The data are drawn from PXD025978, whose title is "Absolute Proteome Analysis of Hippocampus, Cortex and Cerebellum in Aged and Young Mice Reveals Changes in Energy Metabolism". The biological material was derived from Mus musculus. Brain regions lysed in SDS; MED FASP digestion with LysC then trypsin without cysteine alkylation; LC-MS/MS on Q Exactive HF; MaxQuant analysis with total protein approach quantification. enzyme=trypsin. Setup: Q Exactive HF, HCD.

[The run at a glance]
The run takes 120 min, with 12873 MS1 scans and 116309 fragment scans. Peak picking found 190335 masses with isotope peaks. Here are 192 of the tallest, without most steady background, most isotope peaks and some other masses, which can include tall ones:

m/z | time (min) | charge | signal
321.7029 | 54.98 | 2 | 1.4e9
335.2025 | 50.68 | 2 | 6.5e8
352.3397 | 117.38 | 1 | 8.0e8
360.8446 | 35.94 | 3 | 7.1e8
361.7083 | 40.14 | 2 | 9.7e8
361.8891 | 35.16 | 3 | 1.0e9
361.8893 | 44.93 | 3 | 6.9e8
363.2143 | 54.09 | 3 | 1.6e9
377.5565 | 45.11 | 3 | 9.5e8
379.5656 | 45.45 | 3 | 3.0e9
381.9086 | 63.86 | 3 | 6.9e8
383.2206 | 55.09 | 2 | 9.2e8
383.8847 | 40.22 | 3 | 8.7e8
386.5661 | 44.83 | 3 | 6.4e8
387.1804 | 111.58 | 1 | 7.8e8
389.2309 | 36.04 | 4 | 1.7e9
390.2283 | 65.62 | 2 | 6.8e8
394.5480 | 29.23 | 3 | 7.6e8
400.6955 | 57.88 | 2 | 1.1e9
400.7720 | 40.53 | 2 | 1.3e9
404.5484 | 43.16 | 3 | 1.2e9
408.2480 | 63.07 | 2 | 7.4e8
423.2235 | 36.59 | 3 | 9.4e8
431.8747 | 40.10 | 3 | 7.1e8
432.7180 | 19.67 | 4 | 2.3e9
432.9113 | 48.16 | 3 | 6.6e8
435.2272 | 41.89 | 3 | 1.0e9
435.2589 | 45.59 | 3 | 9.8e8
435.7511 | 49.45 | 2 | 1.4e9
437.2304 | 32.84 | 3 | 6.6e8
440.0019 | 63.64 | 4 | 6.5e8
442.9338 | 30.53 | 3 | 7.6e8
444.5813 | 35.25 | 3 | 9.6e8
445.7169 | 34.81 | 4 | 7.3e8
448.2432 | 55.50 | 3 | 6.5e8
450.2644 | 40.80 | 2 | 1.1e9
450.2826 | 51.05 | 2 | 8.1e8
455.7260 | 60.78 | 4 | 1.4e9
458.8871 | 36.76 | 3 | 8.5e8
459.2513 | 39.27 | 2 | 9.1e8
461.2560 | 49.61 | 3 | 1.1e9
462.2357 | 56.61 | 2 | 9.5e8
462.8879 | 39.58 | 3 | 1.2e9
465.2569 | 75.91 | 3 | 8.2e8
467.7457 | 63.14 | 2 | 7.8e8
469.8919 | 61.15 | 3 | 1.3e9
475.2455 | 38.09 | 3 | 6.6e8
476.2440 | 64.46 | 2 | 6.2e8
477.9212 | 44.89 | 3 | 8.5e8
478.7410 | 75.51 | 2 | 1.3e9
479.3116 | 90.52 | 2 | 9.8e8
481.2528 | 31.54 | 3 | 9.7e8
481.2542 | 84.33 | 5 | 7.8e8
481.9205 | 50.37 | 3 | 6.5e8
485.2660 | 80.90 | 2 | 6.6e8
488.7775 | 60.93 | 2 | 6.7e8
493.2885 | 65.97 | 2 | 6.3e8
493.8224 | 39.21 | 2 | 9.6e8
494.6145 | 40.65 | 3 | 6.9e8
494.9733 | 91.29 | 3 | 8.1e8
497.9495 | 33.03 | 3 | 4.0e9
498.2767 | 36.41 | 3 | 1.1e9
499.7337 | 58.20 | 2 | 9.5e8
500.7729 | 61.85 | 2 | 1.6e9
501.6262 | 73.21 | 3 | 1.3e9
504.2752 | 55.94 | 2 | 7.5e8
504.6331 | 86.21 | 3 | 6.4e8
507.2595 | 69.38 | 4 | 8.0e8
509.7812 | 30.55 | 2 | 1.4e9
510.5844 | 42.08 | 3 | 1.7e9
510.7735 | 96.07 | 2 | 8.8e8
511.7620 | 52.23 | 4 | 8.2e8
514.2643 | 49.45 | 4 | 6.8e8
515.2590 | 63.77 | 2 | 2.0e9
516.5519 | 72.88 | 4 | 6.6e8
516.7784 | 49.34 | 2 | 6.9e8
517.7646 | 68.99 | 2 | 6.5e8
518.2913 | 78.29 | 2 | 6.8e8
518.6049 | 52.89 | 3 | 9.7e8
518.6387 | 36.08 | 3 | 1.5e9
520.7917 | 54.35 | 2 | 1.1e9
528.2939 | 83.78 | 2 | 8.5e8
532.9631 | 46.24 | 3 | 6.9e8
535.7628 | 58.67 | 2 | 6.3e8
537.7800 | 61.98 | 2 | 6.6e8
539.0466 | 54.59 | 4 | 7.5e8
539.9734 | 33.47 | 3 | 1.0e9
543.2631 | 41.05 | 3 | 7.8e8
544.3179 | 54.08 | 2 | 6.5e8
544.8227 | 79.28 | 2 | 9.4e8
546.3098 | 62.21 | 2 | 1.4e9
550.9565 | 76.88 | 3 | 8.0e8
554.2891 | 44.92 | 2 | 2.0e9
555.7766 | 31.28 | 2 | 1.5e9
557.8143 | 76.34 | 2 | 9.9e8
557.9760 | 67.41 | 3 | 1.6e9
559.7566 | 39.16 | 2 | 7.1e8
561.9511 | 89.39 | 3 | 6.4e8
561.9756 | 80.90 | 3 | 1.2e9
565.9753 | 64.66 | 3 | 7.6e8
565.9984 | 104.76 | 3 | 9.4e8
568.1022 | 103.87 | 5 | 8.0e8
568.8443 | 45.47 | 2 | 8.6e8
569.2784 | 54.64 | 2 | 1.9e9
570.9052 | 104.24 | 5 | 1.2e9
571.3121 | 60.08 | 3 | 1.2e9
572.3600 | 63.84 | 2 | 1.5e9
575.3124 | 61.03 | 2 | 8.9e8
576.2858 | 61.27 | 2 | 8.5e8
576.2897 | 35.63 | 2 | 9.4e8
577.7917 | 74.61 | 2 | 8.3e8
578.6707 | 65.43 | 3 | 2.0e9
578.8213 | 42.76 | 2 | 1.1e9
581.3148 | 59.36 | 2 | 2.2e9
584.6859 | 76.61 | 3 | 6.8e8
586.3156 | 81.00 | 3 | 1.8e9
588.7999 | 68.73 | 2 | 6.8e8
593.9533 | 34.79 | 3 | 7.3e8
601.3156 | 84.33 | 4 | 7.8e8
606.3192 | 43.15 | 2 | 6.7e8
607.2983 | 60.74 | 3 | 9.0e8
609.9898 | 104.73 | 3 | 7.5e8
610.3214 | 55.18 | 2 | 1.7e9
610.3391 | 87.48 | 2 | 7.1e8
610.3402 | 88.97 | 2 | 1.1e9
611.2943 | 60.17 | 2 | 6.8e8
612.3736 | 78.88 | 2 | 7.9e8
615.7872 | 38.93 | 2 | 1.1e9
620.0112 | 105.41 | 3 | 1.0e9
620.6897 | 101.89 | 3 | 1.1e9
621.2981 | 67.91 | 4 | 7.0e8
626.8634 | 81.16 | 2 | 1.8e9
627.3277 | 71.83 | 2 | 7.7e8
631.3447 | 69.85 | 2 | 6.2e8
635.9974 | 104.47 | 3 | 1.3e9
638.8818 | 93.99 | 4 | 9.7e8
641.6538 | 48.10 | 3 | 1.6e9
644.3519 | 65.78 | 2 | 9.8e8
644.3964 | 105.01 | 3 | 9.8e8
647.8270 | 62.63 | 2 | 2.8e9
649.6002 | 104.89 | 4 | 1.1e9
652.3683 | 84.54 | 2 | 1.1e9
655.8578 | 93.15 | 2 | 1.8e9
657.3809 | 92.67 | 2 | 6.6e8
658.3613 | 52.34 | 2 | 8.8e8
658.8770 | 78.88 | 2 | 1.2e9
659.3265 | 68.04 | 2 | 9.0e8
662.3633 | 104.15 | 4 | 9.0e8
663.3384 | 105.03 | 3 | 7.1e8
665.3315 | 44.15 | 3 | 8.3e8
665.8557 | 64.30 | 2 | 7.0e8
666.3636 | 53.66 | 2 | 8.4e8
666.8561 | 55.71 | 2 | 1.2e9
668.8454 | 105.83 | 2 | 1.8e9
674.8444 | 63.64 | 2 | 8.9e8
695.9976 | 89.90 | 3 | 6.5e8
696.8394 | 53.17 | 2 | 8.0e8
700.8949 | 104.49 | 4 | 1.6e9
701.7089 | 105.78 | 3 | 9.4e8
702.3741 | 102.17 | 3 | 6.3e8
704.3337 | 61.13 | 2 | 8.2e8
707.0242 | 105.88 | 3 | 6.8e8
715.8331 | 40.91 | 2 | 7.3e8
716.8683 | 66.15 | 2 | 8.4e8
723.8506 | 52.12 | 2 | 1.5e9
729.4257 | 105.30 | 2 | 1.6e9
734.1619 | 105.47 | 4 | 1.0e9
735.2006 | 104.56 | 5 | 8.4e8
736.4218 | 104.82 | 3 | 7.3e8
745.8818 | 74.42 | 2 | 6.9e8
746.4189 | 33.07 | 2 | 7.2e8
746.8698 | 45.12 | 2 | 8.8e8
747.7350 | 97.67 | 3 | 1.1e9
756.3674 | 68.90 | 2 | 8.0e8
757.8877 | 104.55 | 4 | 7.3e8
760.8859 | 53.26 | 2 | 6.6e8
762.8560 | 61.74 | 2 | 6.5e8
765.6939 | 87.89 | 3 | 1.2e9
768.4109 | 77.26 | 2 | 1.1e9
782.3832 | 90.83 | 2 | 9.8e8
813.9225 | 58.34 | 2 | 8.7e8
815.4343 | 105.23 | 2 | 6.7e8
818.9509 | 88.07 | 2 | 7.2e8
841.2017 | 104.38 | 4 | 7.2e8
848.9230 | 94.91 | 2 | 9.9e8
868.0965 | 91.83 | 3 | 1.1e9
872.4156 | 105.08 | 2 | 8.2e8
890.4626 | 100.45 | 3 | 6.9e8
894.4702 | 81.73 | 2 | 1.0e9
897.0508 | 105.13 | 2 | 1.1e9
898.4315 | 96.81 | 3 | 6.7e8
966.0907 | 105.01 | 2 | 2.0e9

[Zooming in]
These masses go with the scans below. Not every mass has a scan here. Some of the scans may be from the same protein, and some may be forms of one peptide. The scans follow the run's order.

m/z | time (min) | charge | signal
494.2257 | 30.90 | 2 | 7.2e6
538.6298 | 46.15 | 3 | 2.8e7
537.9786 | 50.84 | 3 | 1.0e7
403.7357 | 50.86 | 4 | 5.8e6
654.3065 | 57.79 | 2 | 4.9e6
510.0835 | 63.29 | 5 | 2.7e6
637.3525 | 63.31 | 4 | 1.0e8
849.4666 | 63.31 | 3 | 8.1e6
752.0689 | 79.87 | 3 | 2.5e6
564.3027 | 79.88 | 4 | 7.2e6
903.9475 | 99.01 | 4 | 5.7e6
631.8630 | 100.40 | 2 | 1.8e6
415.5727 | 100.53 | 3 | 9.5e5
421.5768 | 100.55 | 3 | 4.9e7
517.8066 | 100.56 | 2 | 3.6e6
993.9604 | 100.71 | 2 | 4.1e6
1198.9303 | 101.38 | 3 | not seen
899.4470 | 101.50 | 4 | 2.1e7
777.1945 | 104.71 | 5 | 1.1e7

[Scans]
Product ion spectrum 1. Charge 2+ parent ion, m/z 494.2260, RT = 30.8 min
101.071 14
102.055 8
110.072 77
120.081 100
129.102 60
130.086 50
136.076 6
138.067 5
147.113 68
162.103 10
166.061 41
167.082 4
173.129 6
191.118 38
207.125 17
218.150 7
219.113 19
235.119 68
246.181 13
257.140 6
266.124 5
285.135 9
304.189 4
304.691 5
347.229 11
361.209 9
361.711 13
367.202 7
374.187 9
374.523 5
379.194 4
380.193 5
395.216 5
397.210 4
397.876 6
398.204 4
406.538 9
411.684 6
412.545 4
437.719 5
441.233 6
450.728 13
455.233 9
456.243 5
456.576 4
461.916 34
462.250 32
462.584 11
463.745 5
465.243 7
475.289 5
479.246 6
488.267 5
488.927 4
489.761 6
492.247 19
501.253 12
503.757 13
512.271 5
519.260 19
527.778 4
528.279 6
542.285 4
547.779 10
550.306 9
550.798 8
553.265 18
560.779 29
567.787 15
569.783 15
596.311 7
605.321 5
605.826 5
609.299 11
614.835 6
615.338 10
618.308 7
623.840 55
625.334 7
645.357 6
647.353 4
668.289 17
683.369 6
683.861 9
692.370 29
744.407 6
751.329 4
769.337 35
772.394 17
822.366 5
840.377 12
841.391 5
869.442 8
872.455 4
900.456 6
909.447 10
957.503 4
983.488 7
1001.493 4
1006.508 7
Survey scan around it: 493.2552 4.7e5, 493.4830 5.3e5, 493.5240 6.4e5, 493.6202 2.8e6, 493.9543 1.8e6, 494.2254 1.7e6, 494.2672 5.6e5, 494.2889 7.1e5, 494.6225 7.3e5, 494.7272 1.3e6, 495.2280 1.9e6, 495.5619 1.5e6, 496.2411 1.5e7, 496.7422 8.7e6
Suggested sequence: FATDGEGYK [99%]
Source protein: Spectrin beta chain, non-erythrocytic 1 (Sptbn1, Q62261)
Peak assignments: 102.055 imm. E, 120.081 imm. F, 129.102 y1-18, 130.086 y1-17, 136.076 imm. Y, 147.113 y1, 191.118 a2, 219.113 b2, 367.202 y3, 411.684 y8-18^2, 553.265 y5, 668.289 y6, 751.329 y7-18, 769.337 y7, 822.366 y8-18, 840.377 y8

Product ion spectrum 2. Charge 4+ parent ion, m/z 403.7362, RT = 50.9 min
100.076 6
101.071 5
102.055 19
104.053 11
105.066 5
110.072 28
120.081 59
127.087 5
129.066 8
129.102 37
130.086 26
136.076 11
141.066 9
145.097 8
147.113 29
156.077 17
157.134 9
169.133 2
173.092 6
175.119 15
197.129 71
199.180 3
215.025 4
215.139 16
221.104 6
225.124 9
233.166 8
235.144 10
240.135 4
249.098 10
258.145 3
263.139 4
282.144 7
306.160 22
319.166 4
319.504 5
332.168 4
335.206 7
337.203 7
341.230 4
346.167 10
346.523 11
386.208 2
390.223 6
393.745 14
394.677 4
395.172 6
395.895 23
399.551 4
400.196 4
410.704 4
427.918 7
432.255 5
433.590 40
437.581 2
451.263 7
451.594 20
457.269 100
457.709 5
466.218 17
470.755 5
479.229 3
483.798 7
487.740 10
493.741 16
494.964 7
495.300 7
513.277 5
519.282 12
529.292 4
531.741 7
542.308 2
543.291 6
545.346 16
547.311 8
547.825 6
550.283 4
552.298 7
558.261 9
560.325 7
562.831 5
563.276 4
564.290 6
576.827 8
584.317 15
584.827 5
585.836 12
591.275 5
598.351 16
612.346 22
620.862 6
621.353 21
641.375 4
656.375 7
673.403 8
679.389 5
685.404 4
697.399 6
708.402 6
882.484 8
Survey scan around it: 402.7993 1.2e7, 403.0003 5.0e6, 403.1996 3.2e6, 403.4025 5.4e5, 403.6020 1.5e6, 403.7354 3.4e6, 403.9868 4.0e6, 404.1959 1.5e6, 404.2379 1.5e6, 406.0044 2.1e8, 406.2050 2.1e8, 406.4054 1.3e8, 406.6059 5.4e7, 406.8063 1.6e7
Suggested sequence: ELALRNELIRQEK [99%]
Source protein: Spectrin beta chain, non-erythrocytic 1 (Sptbn1, Q62261)
Peak assignments: 101.071 imm. Q, 102.055 a1, 129.102 y1-18, 130.086 y1-17, 147.113 y1, 215.139 a2, 225.124 b2-18, 258.145 y2-18, 337.203 y5^2, 341.230 int. ALR, 386.208 y3-18, 393.745 y6^2, 395.895 y9^3, 400.196 int. RNE, 433.590 y10^3, 457.269 y11^3, 494.964 y12^3, 495.300 y12^3 M+1, 513.277 int. LRNE, 542.308 y4-18, 543.291 y4-17, 584.827 y9-17^2, 641.375 y10-17^2, 656.375 y5-17, 673.403 y5, 679.389 b6-18, 685.404 y11^2, 697.399 b6

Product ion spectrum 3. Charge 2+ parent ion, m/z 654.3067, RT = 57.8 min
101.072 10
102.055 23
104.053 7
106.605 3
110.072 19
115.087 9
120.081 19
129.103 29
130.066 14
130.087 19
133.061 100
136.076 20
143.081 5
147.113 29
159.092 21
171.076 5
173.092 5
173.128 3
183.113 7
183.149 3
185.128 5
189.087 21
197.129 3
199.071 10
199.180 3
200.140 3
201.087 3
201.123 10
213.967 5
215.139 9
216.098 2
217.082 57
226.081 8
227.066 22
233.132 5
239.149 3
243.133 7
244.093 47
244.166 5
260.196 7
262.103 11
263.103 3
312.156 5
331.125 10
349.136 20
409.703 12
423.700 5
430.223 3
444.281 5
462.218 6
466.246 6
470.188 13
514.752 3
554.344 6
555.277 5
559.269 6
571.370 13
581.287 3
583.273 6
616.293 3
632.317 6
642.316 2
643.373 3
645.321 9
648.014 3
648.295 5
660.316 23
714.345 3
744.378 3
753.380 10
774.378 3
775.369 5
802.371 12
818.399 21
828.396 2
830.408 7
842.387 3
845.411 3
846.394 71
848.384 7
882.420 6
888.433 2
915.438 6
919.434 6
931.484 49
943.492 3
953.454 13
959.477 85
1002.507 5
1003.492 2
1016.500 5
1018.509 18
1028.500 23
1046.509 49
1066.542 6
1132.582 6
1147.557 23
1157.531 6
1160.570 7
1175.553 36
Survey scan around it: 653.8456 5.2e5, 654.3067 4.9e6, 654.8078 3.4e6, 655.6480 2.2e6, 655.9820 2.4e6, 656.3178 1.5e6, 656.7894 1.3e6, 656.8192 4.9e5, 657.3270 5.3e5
Suggested sequence: AAMRETWLSEN [99%]
Source protein: Spectrin beta chain, non-erythrocytic 1 (Sptbn1, Q62261)
Peak assignments: 102.055 imm. E, 104.053 imm. M, 115.087 a2, 133.061 y1, 143.081 b2, 159.092 imm. W, 173.128 int. LS-28, 183.113 int. LS-18, 189.087 int. SE-28, 199.071 int. SE-18, 201.123 int. LS, 217.082 int. SE, 244.093 y2-18, 262.103 y2, 331.125 y3-18, 349.136 y3, 423.700 b7^2, 430.223 b4, 462.218 y4, 514.752 b9-18^2, 559.269 b5, 583.273 y9^2, 632.317 a6, 648.295 y5, 660.316 b6, 818.399 a7, 846.394 b7, 931.484 a8, 959.477 b8, 1018.509 a9, 1028.500 b9-18, 1046.509 b9, 1147.557 a10, 1157.531 b10-18, 1175.553 b10

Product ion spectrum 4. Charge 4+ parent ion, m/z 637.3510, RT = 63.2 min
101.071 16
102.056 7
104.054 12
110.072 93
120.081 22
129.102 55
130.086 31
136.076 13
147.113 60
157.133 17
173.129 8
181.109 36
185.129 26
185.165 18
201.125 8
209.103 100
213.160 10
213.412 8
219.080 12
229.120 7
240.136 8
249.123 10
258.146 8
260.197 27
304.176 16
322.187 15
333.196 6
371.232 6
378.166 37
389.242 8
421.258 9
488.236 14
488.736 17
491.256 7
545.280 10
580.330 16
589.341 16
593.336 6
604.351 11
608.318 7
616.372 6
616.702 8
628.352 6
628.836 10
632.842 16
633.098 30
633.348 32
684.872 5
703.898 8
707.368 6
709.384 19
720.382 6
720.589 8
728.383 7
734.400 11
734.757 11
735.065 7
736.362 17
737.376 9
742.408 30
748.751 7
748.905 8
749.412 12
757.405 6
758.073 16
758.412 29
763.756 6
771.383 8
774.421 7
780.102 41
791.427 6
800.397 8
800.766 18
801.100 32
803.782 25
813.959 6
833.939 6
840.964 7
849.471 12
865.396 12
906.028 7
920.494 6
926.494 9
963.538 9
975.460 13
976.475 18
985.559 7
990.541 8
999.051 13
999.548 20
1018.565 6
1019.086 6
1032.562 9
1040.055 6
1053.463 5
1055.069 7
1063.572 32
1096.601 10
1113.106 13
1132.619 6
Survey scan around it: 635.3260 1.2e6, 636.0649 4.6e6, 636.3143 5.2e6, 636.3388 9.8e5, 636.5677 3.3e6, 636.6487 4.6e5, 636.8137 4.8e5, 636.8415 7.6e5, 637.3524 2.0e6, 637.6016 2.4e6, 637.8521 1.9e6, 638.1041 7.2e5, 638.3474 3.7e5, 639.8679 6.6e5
Suggested sequence: HALVEADIAIQAERVRGVNASAQK [99%]
Source protein: Spectrin beta chain, non-erythrocytic 1 (Sptbn1, Q62261)
Peak assignments: 101.071 imm. Q, 102.056 imm. E, 110.072 imm. H, 129.102 y1-18, 130.086 y1-17, 147.113 y1, 157.133 int. AL-28, 181.109 a2, 185.129 int. AL, 185.165 int. LV-28, 201.125 int. VE-28, 209.103 b2, 213.160 int. LV, 229.120 int. VE, 258.146 y2-17, 304.176 b3-18, 322.187 b3, 421.258 b4, 593.336 y11^2, 604.351 y17^3, 608.318 b12-17^2, 632.842 prec-18^4, 633.098 prec-17^4, 633.348 prec-17^4 M+1, 684.872 y13-17^2, 709.384 y20^3, 734.400 b21^3, 736.362 b7, 742.408 y21^3, 748.905 y14-17^2, 749.412 y14-17^2 M+1, 757.405 y14^2, 758.073 b22^3, 758.412 b22^3 M+1, 774.421 y8, 780.102 y22^3, 800.766 b23^3, 801.100 b23^3 M+1, 803.782 y23^3, 813.959 y15^2, 840.964 y16-17^2, 849.471 y16^2, 906.028 y17^2, 920.494 b9, 963.538 y18^2, 990.541 y19-17^2, 999.051 y19^2, 999.548 y19^2 M+1, 1055.069 y20-17^2, 1063.572 y20^2, 1113.106 y21^2

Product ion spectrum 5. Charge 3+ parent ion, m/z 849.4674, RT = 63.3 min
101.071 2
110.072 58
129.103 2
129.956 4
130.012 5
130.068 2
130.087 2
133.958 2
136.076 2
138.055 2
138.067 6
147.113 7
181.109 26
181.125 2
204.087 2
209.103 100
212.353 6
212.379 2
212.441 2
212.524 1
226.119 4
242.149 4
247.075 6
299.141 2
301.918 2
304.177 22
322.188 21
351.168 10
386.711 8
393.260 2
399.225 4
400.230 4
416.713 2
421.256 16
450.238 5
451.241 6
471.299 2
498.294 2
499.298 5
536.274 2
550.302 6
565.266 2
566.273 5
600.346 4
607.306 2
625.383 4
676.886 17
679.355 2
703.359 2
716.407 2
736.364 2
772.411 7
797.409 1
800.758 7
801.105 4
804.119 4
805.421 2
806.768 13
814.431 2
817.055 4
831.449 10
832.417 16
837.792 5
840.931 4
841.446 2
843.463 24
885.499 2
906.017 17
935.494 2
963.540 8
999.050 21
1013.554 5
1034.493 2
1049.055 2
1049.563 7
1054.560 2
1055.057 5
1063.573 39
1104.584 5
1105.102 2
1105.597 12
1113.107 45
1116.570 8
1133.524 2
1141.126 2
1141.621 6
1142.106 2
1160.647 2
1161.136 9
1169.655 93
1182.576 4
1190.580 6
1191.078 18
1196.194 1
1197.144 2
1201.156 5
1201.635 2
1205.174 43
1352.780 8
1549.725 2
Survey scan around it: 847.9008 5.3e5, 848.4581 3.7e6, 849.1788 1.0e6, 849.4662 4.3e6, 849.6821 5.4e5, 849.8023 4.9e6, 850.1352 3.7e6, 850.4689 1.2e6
Same neutral mass as scan 4, in a different charge state and at about the same time. The peaks in common include that scan's b4, b7, y1, y17^2, y18^2, y19^2, y20^2 and y21^2.
Suggested sequence: HALVEADIAIQAERVRGVNASAQK [90%]
Source protein: Spectrin beta chain, non-erythrocytic 1 (Sptbn1, Q62261)
Peak assignments: 101.071 imm. Q, 110.072 imm. H, 129.103 y1-18, 130.087 y1-17, 147.113 y1, 181.109 a2, 209.103 b2, 242.149 int. IQ, 304.177 b3-18, 322.188 b3, 393.260 a4, 421.256 b4, 550.302 b5, 736.364 b7, 831.449 b8-18, 843.463 prec-18^3, 906.017 y17^2, 963.540 y18^2, 999.050 y19^2, 1013.554 b19-17^2, 1049.055 b20-17^2, 1054.560 y20-18^2, 1055.057 y20-17^2, 1063.573 y20^2, 1104.584 y21-17^2, 1113.107 y21^2, 1160.647 y22-18^2, 1161.136 y22-17^2, 1169.655 y22^2, 1205.174 y23^2

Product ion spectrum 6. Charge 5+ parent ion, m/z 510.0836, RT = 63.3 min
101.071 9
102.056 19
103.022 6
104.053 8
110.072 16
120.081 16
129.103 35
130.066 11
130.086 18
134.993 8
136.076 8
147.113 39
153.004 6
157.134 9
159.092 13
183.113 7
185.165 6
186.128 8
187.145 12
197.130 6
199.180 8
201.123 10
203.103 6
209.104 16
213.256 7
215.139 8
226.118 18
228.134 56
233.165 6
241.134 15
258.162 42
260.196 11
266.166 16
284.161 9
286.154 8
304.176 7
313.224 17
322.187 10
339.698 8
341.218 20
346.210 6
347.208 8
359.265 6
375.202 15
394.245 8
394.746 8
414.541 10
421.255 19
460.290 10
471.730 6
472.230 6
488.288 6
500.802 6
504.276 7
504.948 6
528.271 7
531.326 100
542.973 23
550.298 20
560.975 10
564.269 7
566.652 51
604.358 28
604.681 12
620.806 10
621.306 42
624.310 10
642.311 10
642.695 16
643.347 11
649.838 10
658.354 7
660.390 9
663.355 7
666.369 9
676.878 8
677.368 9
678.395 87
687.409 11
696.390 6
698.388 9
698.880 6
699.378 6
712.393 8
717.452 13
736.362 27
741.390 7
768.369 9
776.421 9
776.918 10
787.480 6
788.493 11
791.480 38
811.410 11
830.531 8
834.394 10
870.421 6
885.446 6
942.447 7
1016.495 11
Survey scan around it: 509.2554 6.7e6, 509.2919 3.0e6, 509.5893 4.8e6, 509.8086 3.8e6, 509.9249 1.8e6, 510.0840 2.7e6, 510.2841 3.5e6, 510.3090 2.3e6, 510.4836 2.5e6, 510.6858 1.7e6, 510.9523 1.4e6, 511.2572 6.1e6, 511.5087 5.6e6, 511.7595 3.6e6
The same neutral mass as scan 5, at another charge and at about the same time. The peaks in common include scan 5's b2, b3, b4, b5, b7 and y1.
Suggested sequence: HALVEADIAIQAERVRGVNASAQK [90%]
Source protein: Spectrin beta chain, non-erythrocytic 1 (Sptbn1, Q62261)
Peak assignments: 101.071 imm. Q, 102.056 imm. E, 110.072 imm. H, 129.103 y1-18, 130.086 y1-17, 147.113 y1, 209.104 b2, 304.176 b3-18, 322.187 b3, 346.210 y3, 421.255 b4, 504.276 y5, 542.973 y15^3, 550.298 b5, 566.652 y16^3, 642.695 y18^3, 666.369 y19^3, 699.378 y7-18, 736.362 b7

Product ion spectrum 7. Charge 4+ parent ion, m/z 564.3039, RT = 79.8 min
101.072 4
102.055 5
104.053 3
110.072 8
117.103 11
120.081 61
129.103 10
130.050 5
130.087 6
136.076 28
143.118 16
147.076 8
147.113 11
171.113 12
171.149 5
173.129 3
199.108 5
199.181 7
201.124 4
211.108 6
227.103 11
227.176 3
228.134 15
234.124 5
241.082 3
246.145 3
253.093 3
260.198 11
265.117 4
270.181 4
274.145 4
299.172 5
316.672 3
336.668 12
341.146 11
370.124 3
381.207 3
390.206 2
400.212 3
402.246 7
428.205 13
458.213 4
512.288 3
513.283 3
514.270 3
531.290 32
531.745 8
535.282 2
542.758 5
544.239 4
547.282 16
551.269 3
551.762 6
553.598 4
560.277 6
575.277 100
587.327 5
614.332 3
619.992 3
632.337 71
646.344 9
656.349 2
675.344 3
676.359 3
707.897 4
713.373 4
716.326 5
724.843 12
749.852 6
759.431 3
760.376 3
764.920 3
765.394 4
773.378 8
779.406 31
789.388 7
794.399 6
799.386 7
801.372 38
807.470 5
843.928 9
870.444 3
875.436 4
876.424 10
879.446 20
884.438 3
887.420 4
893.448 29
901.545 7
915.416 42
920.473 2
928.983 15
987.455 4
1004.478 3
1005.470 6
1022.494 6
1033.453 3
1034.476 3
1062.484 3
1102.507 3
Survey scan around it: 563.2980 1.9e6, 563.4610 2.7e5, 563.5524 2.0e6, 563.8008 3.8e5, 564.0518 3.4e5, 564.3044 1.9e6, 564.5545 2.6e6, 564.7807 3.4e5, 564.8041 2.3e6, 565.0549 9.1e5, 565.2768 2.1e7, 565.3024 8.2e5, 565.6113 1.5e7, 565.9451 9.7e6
Suggested sequence: VQAVVAVARELEAENYHDIK [99%]
Source protein: Spectrin beta chain, non-erythrocytic 1 (Sptbn1, Q62261)
Peak assignments: 101.072 imm. Q, 102.055 imm. E, 110.072 imm. H, 129.103 y1-18, 130.087 y1-17, 136.076 imm. Y, 147.113 y1, 211.108 b2-17, 228.134 b2, 260.198 y2, 299.172 b3, 512.288 y4, 675.344 y5, 676.359 y18^3, 789.388 y6, 794.399 y13^2, 843.928 y14^2, 870.444 y15-18^2, 879.446 y15^2, 920.473 y16-17^2, 928.983 y16^2

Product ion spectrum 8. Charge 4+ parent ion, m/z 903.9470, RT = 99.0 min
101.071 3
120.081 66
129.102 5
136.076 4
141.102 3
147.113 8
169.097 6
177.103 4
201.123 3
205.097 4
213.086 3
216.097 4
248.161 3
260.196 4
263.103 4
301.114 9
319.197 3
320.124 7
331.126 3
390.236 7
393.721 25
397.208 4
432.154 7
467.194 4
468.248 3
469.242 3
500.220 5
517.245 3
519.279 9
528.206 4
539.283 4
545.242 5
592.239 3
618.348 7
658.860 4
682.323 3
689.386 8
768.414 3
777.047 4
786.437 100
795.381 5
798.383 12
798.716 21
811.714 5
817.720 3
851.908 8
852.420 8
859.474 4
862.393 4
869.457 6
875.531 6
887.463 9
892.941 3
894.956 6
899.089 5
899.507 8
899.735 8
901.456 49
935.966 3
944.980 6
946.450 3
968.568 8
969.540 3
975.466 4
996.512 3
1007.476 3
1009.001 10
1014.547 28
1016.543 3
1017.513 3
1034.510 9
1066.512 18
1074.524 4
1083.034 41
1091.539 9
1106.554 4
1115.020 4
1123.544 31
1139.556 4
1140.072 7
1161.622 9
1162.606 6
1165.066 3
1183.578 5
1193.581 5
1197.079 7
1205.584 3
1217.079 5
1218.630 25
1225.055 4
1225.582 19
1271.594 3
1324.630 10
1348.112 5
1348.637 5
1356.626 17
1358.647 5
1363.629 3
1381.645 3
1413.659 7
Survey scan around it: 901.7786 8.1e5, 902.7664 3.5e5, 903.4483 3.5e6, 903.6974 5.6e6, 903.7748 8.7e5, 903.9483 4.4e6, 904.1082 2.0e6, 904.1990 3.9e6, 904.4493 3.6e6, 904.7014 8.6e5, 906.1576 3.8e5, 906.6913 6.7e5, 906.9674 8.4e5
Suggested sequence: AAM[Oxidation]RETWLSENQRLVSQDNFGFDLPAVEAATK as its M+2 isotope [70%]; else AAMRETW[Oxidation]LSENQRLVSQDNFGFDLPAVEAATK as its M+2 isotope [30%]
Source protein: Spectrin beta chain, non-erythrocytic 1 (Sptbn1, Q62261)
Peak assignments, taking the likeliest candidate: 101.071 imm. Q, 120.081 imm. F, 129.102 y1-18, 141.102 int. PA-28, 147.113 y1, 169.097 int. PA, 177.103 int. FG-28, 201.123 int. LS, 205.097 int. FG, 216.097 int. SQ, 248.161 y2, 263.103 int. FD, 319.197 y3, 320.124 int. GFD, 331.126 int. SEN, 390.236 y4, 393.721 y8^2, 397.208 int. DLPA, 467.194 int. FGFD, 468.248 int. PAVEA, 519.279 y5, 539.283 int. PAVEAA, 618.348 y6, 689.386 y7, 768.414 y8-18, 786.437 y8, 795.381 b13^2, 798.383 b20^3, 798.716 b20^3 M+1, 851.908 b14^2, 862.393 b7, 892.941 b15-17^2, 899.507 y9, 901.456 b15^2, 935.966 b16-18^2, 944.980 b16^2, 946.450 y18-17^2, 975.466 b8, 1009.001 b17^2, 1014.547 y10, 1066.512 b18^2, 1074.524 b28^3, 1115.020 b19-17^2, 1123.544 b19^2, 1161.622 y11, 1197.079 b20^2, 1217.079 b21-17^2, 1218.630 y12, 1225.582 b21^2, 1348.112 b23-17^2, 1356.626 b23^2

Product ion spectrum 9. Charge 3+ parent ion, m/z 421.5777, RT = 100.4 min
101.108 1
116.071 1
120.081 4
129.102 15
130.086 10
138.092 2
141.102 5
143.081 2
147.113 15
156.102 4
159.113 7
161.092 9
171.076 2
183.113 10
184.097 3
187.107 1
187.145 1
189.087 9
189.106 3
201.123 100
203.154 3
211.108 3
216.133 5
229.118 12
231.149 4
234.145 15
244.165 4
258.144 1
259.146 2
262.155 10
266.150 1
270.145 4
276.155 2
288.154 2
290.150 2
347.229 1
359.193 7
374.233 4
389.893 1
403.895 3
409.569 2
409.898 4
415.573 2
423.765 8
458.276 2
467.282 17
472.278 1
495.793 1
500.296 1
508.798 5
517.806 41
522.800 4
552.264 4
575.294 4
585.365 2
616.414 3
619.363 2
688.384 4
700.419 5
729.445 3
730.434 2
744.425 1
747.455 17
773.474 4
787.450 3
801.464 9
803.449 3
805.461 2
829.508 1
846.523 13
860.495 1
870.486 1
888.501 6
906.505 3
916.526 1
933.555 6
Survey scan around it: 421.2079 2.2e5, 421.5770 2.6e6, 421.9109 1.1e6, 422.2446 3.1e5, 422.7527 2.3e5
Suggested sequence: DLTSVMRLLSK [99%]
Source protein: Spectrin beta chain, non-erythrocytic 1 (Sptbn1, Q62261)
Peak assignments: 101.108 imm. K, 129.102 y1-18, 130.086 y1-17, 147.113 y1, 159.113 int. SV-28, 161.092 int. TS-28, 171.076 int. TS-18, 187.107 int. SV, 189.087 int. TS, 201.123 a2, 211.108 b2-18, 216.133 y2-18, 229.118 b2, 234.145 y2, 270.145 int. TSV-18, 288.154 int. TSV, 347.229 y3, 374.233 y6^2, 415.573 prec-18^3, 423.765 y7^2, 458.276 y8-18^2, 467.282 y8^2, 508.798 y9-18^2, 517.806 y9^2, 616.414 y5, 729.445 y6-18, 730.434 y6-17, 747.455 y6, 846.523 y7, 916.526 y8-17, 933.555 y8

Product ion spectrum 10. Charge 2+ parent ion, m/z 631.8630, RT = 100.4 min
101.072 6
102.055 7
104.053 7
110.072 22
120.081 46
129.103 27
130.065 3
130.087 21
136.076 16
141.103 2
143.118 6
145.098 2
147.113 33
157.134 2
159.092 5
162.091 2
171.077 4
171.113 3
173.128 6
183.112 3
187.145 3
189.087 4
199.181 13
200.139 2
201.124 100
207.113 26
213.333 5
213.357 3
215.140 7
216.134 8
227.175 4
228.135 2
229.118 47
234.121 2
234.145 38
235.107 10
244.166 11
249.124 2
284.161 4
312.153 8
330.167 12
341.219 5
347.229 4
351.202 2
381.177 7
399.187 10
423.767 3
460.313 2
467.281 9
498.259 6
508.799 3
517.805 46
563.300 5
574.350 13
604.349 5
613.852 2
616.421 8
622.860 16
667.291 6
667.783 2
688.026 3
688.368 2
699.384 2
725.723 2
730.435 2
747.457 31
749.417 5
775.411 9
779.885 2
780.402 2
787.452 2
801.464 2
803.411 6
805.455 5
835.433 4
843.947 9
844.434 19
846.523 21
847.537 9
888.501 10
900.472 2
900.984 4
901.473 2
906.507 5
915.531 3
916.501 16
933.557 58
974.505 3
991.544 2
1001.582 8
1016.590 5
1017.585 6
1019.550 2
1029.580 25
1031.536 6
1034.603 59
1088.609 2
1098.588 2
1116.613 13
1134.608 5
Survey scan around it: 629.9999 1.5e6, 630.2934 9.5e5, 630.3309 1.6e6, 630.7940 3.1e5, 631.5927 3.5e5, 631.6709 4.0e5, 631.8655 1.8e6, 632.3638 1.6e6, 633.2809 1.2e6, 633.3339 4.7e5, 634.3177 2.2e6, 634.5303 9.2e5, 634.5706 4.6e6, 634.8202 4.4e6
The same neutral mass as scan 9, in a different charge state and at about the same time. Shared peaks include scan 9's y3, y5, y6, y7, y7^2, y8, y8^2 and y9^2.
Suggested sequence: DLTSVMRLLSK [99%]
Source protein: Spectrin beta chain, non-erythrocytic 1 (Sptbn1, Q62261)
Peak assignments: 104.053 imm. M, 129.103 y1-18, 130.087 y1-17, 147.113 y1, 171.077 int. TS-18, 187.145 int. LT-28, 189.087 int. TS, 199.181 int. LL-28, 201.124 a2, 215.140 int. LT, 216.134 y2-18, 227.175 int. LL, 229.118 b2, 234.145 y2, 312.153 b3-18, 330.167 b3, 347.229 y3, 399.187 b4-18, 423.767 y7^2, 460.313 y4, 467.281 y8^2, 498.259 b5-18, 508.799 y9-18^2, 517.805 y9^2, 574.350 y10^2, 616.421 y5, 622.860 prec-18^2, 730.435 y6-17, 747.457 y6, 775.411 a7, 803.411 b7, 846.523 y7, 888.501 a8, 916.501 b8, 933.557 y8, 1001.582 a9, 1016.590 y9-18, 1017.585 y9-17, 1029.580 b9, 1034.603 y9, 1088.609 a10, 1116.613 b10

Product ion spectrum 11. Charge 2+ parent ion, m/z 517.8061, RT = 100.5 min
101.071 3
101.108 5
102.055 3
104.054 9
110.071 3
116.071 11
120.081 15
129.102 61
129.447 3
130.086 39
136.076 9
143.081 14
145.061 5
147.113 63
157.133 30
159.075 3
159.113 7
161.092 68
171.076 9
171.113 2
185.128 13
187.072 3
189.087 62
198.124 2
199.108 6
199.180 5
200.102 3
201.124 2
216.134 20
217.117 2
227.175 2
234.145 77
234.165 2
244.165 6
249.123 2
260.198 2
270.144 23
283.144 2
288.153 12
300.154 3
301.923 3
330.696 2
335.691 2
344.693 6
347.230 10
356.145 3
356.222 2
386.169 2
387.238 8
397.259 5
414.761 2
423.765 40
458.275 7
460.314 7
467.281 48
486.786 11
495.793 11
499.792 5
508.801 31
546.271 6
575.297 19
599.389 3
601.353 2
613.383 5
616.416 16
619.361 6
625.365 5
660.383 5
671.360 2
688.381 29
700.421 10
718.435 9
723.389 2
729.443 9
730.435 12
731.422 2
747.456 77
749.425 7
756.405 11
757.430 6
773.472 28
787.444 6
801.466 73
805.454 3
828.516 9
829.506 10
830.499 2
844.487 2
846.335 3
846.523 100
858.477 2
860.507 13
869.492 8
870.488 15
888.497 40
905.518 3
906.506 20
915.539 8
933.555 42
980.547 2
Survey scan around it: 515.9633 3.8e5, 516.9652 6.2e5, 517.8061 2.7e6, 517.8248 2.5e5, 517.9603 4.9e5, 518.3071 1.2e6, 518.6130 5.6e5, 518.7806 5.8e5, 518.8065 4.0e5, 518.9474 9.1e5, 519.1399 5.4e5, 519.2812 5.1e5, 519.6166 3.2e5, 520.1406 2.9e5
Relative to scan 9, the neutral mass is about 228.11 Da lighter. The two peak together, so the shorter may have broken off the longer in the ion source. Recurring here: that scan's y2, y3, y5, y6, y7, y7^2, y8 and y8^2.
Suggested sequence: TSVMRLLSK [99%]
Source protein: Spectrin beta chain, non-erythrocytic 1 (Sptbn1, Q62261)
Peak assignments: 101.108 imm. K, 104.054 imm. M, 129.102 y1-18, 130.086 y1-17, 147.113 y1, 161.092 a2, 171.076 b2-18, 189.087 b2, 199.180 int. LL-28, 201.124 int. LS, 216.134 y2-18, 217.117 y2-17, 227.175 int. LL, 234.145 y2, 270.144 b3-18, 288.153 b3, 335.691 b6-18^2, 344.693 b6^2, 347.230 y3, 414.761 y7-18^2, 423.765 y7^2, 458.275 y8-18^2, 460.314 y4, 467.281 y8^2, 508.801 prec-18^2, 575.297 b5, 599.389 y5-17, 616.416 y5, 660.383 a6, 671.360 b6-17, 688.381 b6, 729.443 y6-18, 730.435 y6-17, 747.456 y6, 773.472 a7, 801.466 b7, 828.516 y7-18, 846.523 y7, 860.507 a8, 870.488 b8-18, 888.497 b8, 915.539 y8-18, 933.555 y8

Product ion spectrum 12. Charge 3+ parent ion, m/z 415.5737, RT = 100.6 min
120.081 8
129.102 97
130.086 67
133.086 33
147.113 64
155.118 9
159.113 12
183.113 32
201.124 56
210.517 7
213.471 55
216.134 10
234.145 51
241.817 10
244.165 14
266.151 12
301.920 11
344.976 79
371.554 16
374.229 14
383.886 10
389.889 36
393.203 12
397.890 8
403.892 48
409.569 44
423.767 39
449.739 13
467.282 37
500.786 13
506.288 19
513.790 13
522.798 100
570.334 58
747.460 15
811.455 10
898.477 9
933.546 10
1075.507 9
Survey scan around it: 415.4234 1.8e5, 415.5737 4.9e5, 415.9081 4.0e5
Relative to scan 9, this peptide measures about 18.01 Da lighter. Shared peaks include scan 9's y1, y2, y6, y6^2, y7^2, y8 and y8^2.
Suggested sequence: D[Dehydrated]LTSVMRLLSK [55%]; else DLT[Dehydrated]SVMRLLSK [30%]
Source protein: Spectrin beta chain, non-erythrocytic 1 (Sptbn1, Q62261)
Peak assignments, taking the likeliest candidate: 129.102 y1-18, 130.086 y1-17, 147.113 y1, 183.113 a2, 216.134 y2-18, 234.145 y2, 374.229 y6^2, 393.203 b7^2, 409.569 prec-18^3, 423.767 y7^2, 449.739 b8^2, 467.282 y8^2, 506.288 b9^2, 747.460 y6, 898.477 b8, 933.546 y8

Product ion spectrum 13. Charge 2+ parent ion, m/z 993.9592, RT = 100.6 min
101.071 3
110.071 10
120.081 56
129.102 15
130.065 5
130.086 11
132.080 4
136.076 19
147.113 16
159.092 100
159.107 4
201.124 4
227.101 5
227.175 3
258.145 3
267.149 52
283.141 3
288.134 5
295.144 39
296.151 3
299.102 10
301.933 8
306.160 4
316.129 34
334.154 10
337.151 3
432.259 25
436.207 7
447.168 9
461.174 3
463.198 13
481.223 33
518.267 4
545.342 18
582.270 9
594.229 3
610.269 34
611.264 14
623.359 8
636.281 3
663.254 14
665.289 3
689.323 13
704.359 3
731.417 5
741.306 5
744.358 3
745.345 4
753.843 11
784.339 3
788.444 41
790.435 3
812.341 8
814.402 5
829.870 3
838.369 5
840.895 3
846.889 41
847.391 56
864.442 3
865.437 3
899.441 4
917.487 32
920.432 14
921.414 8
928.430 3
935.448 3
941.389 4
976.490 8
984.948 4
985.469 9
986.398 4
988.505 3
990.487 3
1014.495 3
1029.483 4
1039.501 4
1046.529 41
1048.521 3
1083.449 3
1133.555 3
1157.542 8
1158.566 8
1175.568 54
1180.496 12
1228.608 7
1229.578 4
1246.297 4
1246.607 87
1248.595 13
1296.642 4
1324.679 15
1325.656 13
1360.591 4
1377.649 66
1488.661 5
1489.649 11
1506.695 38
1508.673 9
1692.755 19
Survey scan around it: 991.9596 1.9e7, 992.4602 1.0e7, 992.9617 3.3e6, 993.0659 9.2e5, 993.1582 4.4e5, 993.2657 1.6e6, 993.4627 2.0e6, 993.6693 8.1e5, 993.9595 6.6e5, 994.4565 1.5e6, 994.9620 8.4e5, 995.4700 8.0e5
Suggested sequence: FFWEMAEEEGWIREK [99%]
Source protein: Spectrin beta chain, non-erythrocytic 1 (Sptbn1, Q62261)
Peak assignments: 120.081 imm. F, 129.102 y1-18, 130.086 y1-17, 147.113 y1, 159.092 imm. W, 258.145 y2-18, 267.149 a2, 288.134 int. WE-28, 295.144 b2, 306.160 int. FW-28, 316.129 int. WE, 334.154 int. FW, 432.259 y3, 447.168 int. WEM, 461.174 int. EMAE, 463.198 int. FWE, 481.223 b3, 545.342 y4, 582.270 a4, 610.269 b4, 689.323 y11^2, 731.417 y5, 741.306 b5, 745.345 y12-17^2, 753.843 y12^2, 788.444 y6, 812.341 b6, 838.369 y13-17^2, 846.889 y13^2, 847.391 b13-18^2, 917.487 y7, 920.432 y14^2, 941.389 b7, 984.948 prec-18^2, 1046.529 y8, 1157.542 y9-18, 1175.568 y9, 1228.608 y10-18, 1229.578 y10-17, 1246.607 y10, 1377.649 y11, 1488.661 y12-18, 1489.649 y12-17, 1506.695 y12, 1692.755 y13

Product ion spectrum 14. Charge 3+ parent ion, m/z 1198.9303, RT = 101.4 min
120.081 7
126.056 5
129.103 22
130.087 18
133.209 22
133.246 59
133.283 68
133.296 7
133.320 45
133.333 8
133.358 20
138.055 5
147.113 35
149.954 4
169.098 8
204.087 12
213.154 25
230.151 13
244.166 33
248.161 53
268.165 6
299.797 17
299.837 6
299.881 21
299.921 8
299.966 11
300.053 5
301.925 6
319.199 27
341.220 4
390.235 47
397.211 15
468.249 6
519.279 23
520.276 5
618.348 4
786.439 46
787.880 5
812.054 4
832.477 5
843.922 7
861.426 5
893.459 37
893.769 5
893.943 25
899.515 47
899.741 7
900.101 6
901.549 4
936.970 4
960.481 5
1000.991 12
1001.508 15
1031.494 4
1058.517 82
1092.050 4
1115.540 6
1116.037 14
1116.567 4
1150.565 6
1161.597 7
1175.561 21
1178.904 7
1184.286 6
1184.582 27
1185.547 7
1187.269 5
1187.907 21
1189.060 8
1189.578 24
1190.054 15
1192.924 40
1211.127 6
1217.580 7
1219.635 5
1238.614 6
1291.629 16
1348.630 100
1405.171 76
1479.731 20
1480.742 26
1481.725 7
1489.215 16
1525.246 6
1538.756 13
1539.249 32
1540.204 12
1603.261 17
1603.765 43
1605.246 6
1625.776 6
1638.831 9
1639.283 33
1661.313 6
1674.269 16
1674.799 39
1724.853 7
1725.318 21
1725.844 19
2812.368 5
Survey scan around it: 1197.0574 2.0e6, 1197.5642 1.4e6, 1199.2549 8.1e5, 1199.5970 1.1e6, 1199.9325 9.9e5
Suggested sequence: AAMRETWLSENQRLVSQDNFGFDLPAVEAATK [99%]
Source protein: Spectrin beta chain, non-erythrocytic 1 (Sptbn1, Q62261)
Peak assignments: 120.081 imm. F, 129.103 y1-18, 130.087 y1-17, 147.113 y1, 169.098 int. PA, 230.151 y2-18, 248.161 y2, 268.165 int. PAV, 319.199 y3, 390.235 y4, 397.211 int. DLPA, 519.279 y5, 618.348 y6, 786.439 y8, 843.922 b14^2, 893.459 b15^2, 899.515 y9, 936.970 b16^2, 1000.991 b17^2, 1058.517 b18^2, 1115.540 b19^2, 1116.037 b19^2 M+1, 1161.597 y11, 1175.561 b10, 1189.060 b20^2, 1192.924 prec-18^3, 1217.580 b21^2, 1348.630 b23^2, 1405.171 b24^2, 1479.731 y14, 1480.742 y14 M+1, 1489.215 b26^2, 1538.756 b27^2, 1539.249 b27^2 M+1, 1603.261 b28^2, 1603.765 b28^2 M+1, 1661.313 y29^2, 1724.853 b31^2

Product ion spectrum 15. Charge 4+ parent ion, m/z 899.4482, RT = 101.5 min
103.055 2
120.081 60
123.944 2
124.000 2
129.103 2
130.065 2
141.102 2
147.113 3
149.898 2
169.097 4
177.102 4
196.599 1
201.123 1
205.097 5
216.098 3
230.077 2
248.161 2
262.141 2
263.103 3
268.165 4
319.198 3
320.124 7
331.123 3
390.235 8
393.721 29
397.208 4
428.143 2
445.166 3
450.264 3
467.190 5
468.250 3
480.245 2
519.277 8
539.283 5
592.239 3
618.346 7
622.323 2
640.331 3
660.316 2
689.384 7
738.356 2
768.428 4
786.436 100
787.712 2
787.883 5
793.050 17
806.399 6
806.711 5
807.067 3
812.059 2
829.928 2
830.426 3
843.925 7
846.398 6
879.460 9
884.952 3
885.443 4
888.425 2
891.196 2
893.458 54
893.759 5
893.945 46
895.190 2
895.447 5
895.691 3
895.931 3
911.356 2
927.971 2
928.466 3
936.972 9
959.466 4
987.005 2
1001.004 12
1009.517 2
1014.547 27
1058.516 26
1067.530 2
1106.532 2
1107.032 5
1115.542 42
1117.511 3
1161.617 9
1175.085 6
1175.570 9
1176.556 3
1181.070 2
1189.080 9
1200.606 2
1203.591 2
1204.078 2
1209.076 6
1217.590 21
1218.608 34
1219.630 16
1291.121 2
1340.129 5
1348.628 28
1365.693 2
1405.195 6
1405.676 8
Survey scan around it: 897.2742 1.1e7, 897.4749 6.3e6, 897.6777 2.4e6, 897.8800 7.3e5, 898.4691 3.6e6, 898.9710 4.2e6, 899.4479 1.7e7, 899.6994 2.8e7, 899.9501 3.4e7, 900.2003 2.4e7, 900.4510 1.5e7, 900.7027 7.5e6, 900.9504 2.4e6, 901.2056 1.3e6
The same neutral mass as scan 14, in a different charge state and at about the same time. The peaks in common include scan 14's y1, y2, y3, y4, y5, y6, y8 and y11.
Suggested sequence: AAMRETWLSENQRLVSQDNFGFDLPAVEAATK [99%]
Source protein: Spectrin beta chain, non-erythrocytic 1 (Sptbn1, Q62261)
Peak assignments: 120.081 imm. F, 129.103 y1-18, 141.102 int. PA-28, 147.113 y1, 169.097 int. PA, 177.102 int. FG-28, 201.123 int. LS, 205.097 int. FG, 216.098 int. SQ, 230.077 int. DN, 248.161 y2, 263.103 int. FD, 268.165 int. PAV, 319.198 y3, 320.124 int. GFD, 331.123 int. SEN, 390.235 y4, 393.721 y8^2, 397.208 int. DLPA, 445.166 int. SQDN, 450.264 y9^2, 467.190 int. FGFD, 480.245 b8^2, 519.277 y5, 539.283 int. PAVEAA, 618.346 y6, 660.316 b6, 689.384 y7, 768.428 y8-18, 786.436 y8, 793.050 b20^3, 812.059 b21^3, 843.925 b14^2, 846.398 b7, 884.952 b15-17^2, 893.458 b15^2, 895.190 prec-17^4, 895.447 prec-17^4 M+1, 895.691 prec-17^4 M+2, 927.971 b16-18^2, 928.466 b16-17^2, 936.972 b16^2, 1001.004 b17^2, 1014.547 y10, 1058.516 b18^2, 1106.532 b19-18^2, 1107.032 b19-17^2, 1115.542 b19^2, 1161.617 y11, 1189.080 b20^2, 1209.076 b21-17^2, 1217.590 b21^2, 1291.121 b22^2, 1340.129 b23-17^2, 1348.628 b23^2

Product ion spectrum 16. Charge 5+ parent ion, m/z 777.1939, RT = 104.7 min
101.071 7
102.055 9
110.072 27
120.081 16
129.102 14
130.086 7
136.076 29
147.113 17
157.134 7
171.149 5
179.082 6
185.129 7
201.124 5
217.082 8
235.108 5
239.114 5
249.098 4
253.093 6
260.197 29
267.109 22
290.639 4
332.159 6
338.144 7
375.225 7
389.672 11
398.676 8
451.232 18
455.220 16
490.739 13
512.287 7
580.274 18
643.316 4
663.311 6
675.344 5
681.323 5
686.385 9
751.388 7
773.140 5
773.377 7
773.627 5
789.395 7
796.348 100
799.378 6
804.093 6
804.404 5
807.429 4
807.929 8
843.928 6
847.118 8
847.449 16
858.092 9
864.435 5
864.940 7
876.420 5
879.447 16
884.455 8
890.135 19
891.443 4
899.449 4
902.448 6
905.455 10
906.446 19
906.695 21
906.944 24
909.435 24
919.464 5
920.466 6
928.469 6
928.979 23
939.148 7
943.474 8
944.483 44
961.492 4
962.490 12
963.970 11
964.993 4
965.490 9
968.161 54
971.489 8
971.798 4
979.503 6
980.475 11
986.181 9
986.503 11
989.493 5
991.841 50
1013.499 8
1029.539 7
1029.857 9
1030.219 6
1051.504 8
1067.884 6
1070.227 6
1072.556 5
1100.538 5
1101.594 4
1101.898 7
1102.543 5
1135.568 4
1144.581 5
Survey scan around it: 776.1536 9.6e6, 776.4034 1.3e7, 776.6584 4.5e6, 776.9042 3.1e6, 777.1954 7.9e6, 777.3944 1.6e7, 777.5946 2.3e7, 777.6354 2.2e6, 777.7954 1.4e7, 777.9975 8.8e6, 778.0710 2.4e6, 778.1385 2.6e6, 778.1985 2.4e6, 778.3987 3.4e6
Relative to scan 7, the neutral mass is about 1627.75 Da heavier. Shared peaks include that scan's y1, y2, y4, y5, y6, y14^2, y15^2 and y16^2.
Suggested sequence: HEAIETDIAAYEERVQAVVAVARELEAENYHDIK [99%]
Source protein: Spectrin beta chain, non-erythrocytic 1 (Sptbn1, Q62261)
Peak assignments: 101.071 imm. Q, 102.055 imm. E, 110.072 imm. H, 129.102 y1-18, 130.086 y1-17, 136.076 imm. Y, 147.113 y1, 157.134 int. AI-28, 185.129 int. AI, 217.082 int. TD, 235.108 int. AY, 239.114 a2, 249.098 b2-18, 253.093 int. HD, 260.197 y2, 267.109 b2, 290.639 b5^2, 332.159 b6-18^2, 338.144 b3, 375.225 y3, 389.672 b7-18^2, 398.676 b7^2, 451.232 b4, 455.220 b8^2, 490.739 b9^2, 512.287 y4, 580.274 b5, 663.311 b6-18, 675.344 y5, 681.323 b6, 789.395 y6, 796.348 b7, 804.093 y21^3, 843.928 y14^2, 847.118 y22^3, 847.449 y22^3 M+1, 879.447 y15^2, 884.455 b24^3, 890.135 y23^3, 909.435 b8, 920.466 y16-17^2, 928.979 y16^2, 944.483 y24^3, 963.970 b17^2, 968.161 y25^3, 980.475 b9, 991.841 y26^3, 1013.499 b18^2, 1029.539 y27^3, 1051.504 b10, 1067.884 y28^3, 1144.581 y30^3

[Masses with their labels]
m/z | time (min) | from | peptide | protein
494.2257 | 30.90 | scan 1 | FATDGEGYK | Sptbn1
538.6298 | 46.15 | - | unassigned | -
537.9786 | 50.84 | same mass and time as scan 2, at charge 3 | ELALRNELIRQEK | Sptbn1
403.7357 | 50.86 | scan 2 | ELALRNELIRQEK | Sptbn1
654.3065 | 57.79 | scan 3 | AAMRETWLSEN | Sptbn1
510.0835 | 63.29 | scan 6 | HALVEADIAIQAERVRGVNASAQK | Sptbn1
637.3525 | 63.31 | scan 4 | HALVEADIAIQAERVRGVNASAQK | Sptbn1
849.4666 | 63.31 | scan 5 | HALVEADIAIQAERVRGVNASAQK | Sptbn1
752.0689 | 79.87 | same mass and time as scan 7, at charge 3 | VQAVVAVARELEAENYHDIK | Sptbn1
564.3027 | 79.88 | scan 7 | VQAVVAVARELEAENYHDIK | Sptbn1
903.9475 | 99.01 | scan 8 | AAM[Oxidation]RETWLSENQRLVSQDNFGFDLPAVEAATK as its M+2 isotope (site uncertain) | Sptbn1
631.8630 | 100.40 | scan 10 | DLTSVMRLLSK | Sptbn1
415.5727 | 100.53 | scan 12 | D[Dehydrated]LTSVMRLLSK (site uncertain) | Sptbn1
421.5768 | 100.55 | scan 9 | DLTSVMRLLSK | Sptbn1
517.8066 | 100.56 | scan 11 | TSVMRLLSK | Sptbn1
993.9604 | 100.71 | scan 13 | FFWEMAEEEGWIREK | Sptbn1
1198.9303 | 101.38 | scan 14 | AAMRETWLSENQRLVSQDNFGFDLPAVEAATK | Sptbn1
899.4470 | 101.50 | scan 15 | AAMRETWLSENQRLVSQDNFGFDLPAVEAATK | Sptbn1
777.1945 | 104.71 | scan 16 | HEAIETDIAAYEERVQAVVAVARELEAENYHDIK | Sptbn1

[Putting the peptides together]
- Scans 1, 2, 3, 4, 5, 6, 7, 8, 9, 10, 11, 12, 13, 14, 15 and 16: 10 peptides of Spectrin beta chain, non-erythrocytic 1 (Sptbn1, Q62261). These scans cover residues 407-419, 431-462, 464-497, 570-602, 643-657 and 669-679 of its 2363 residues.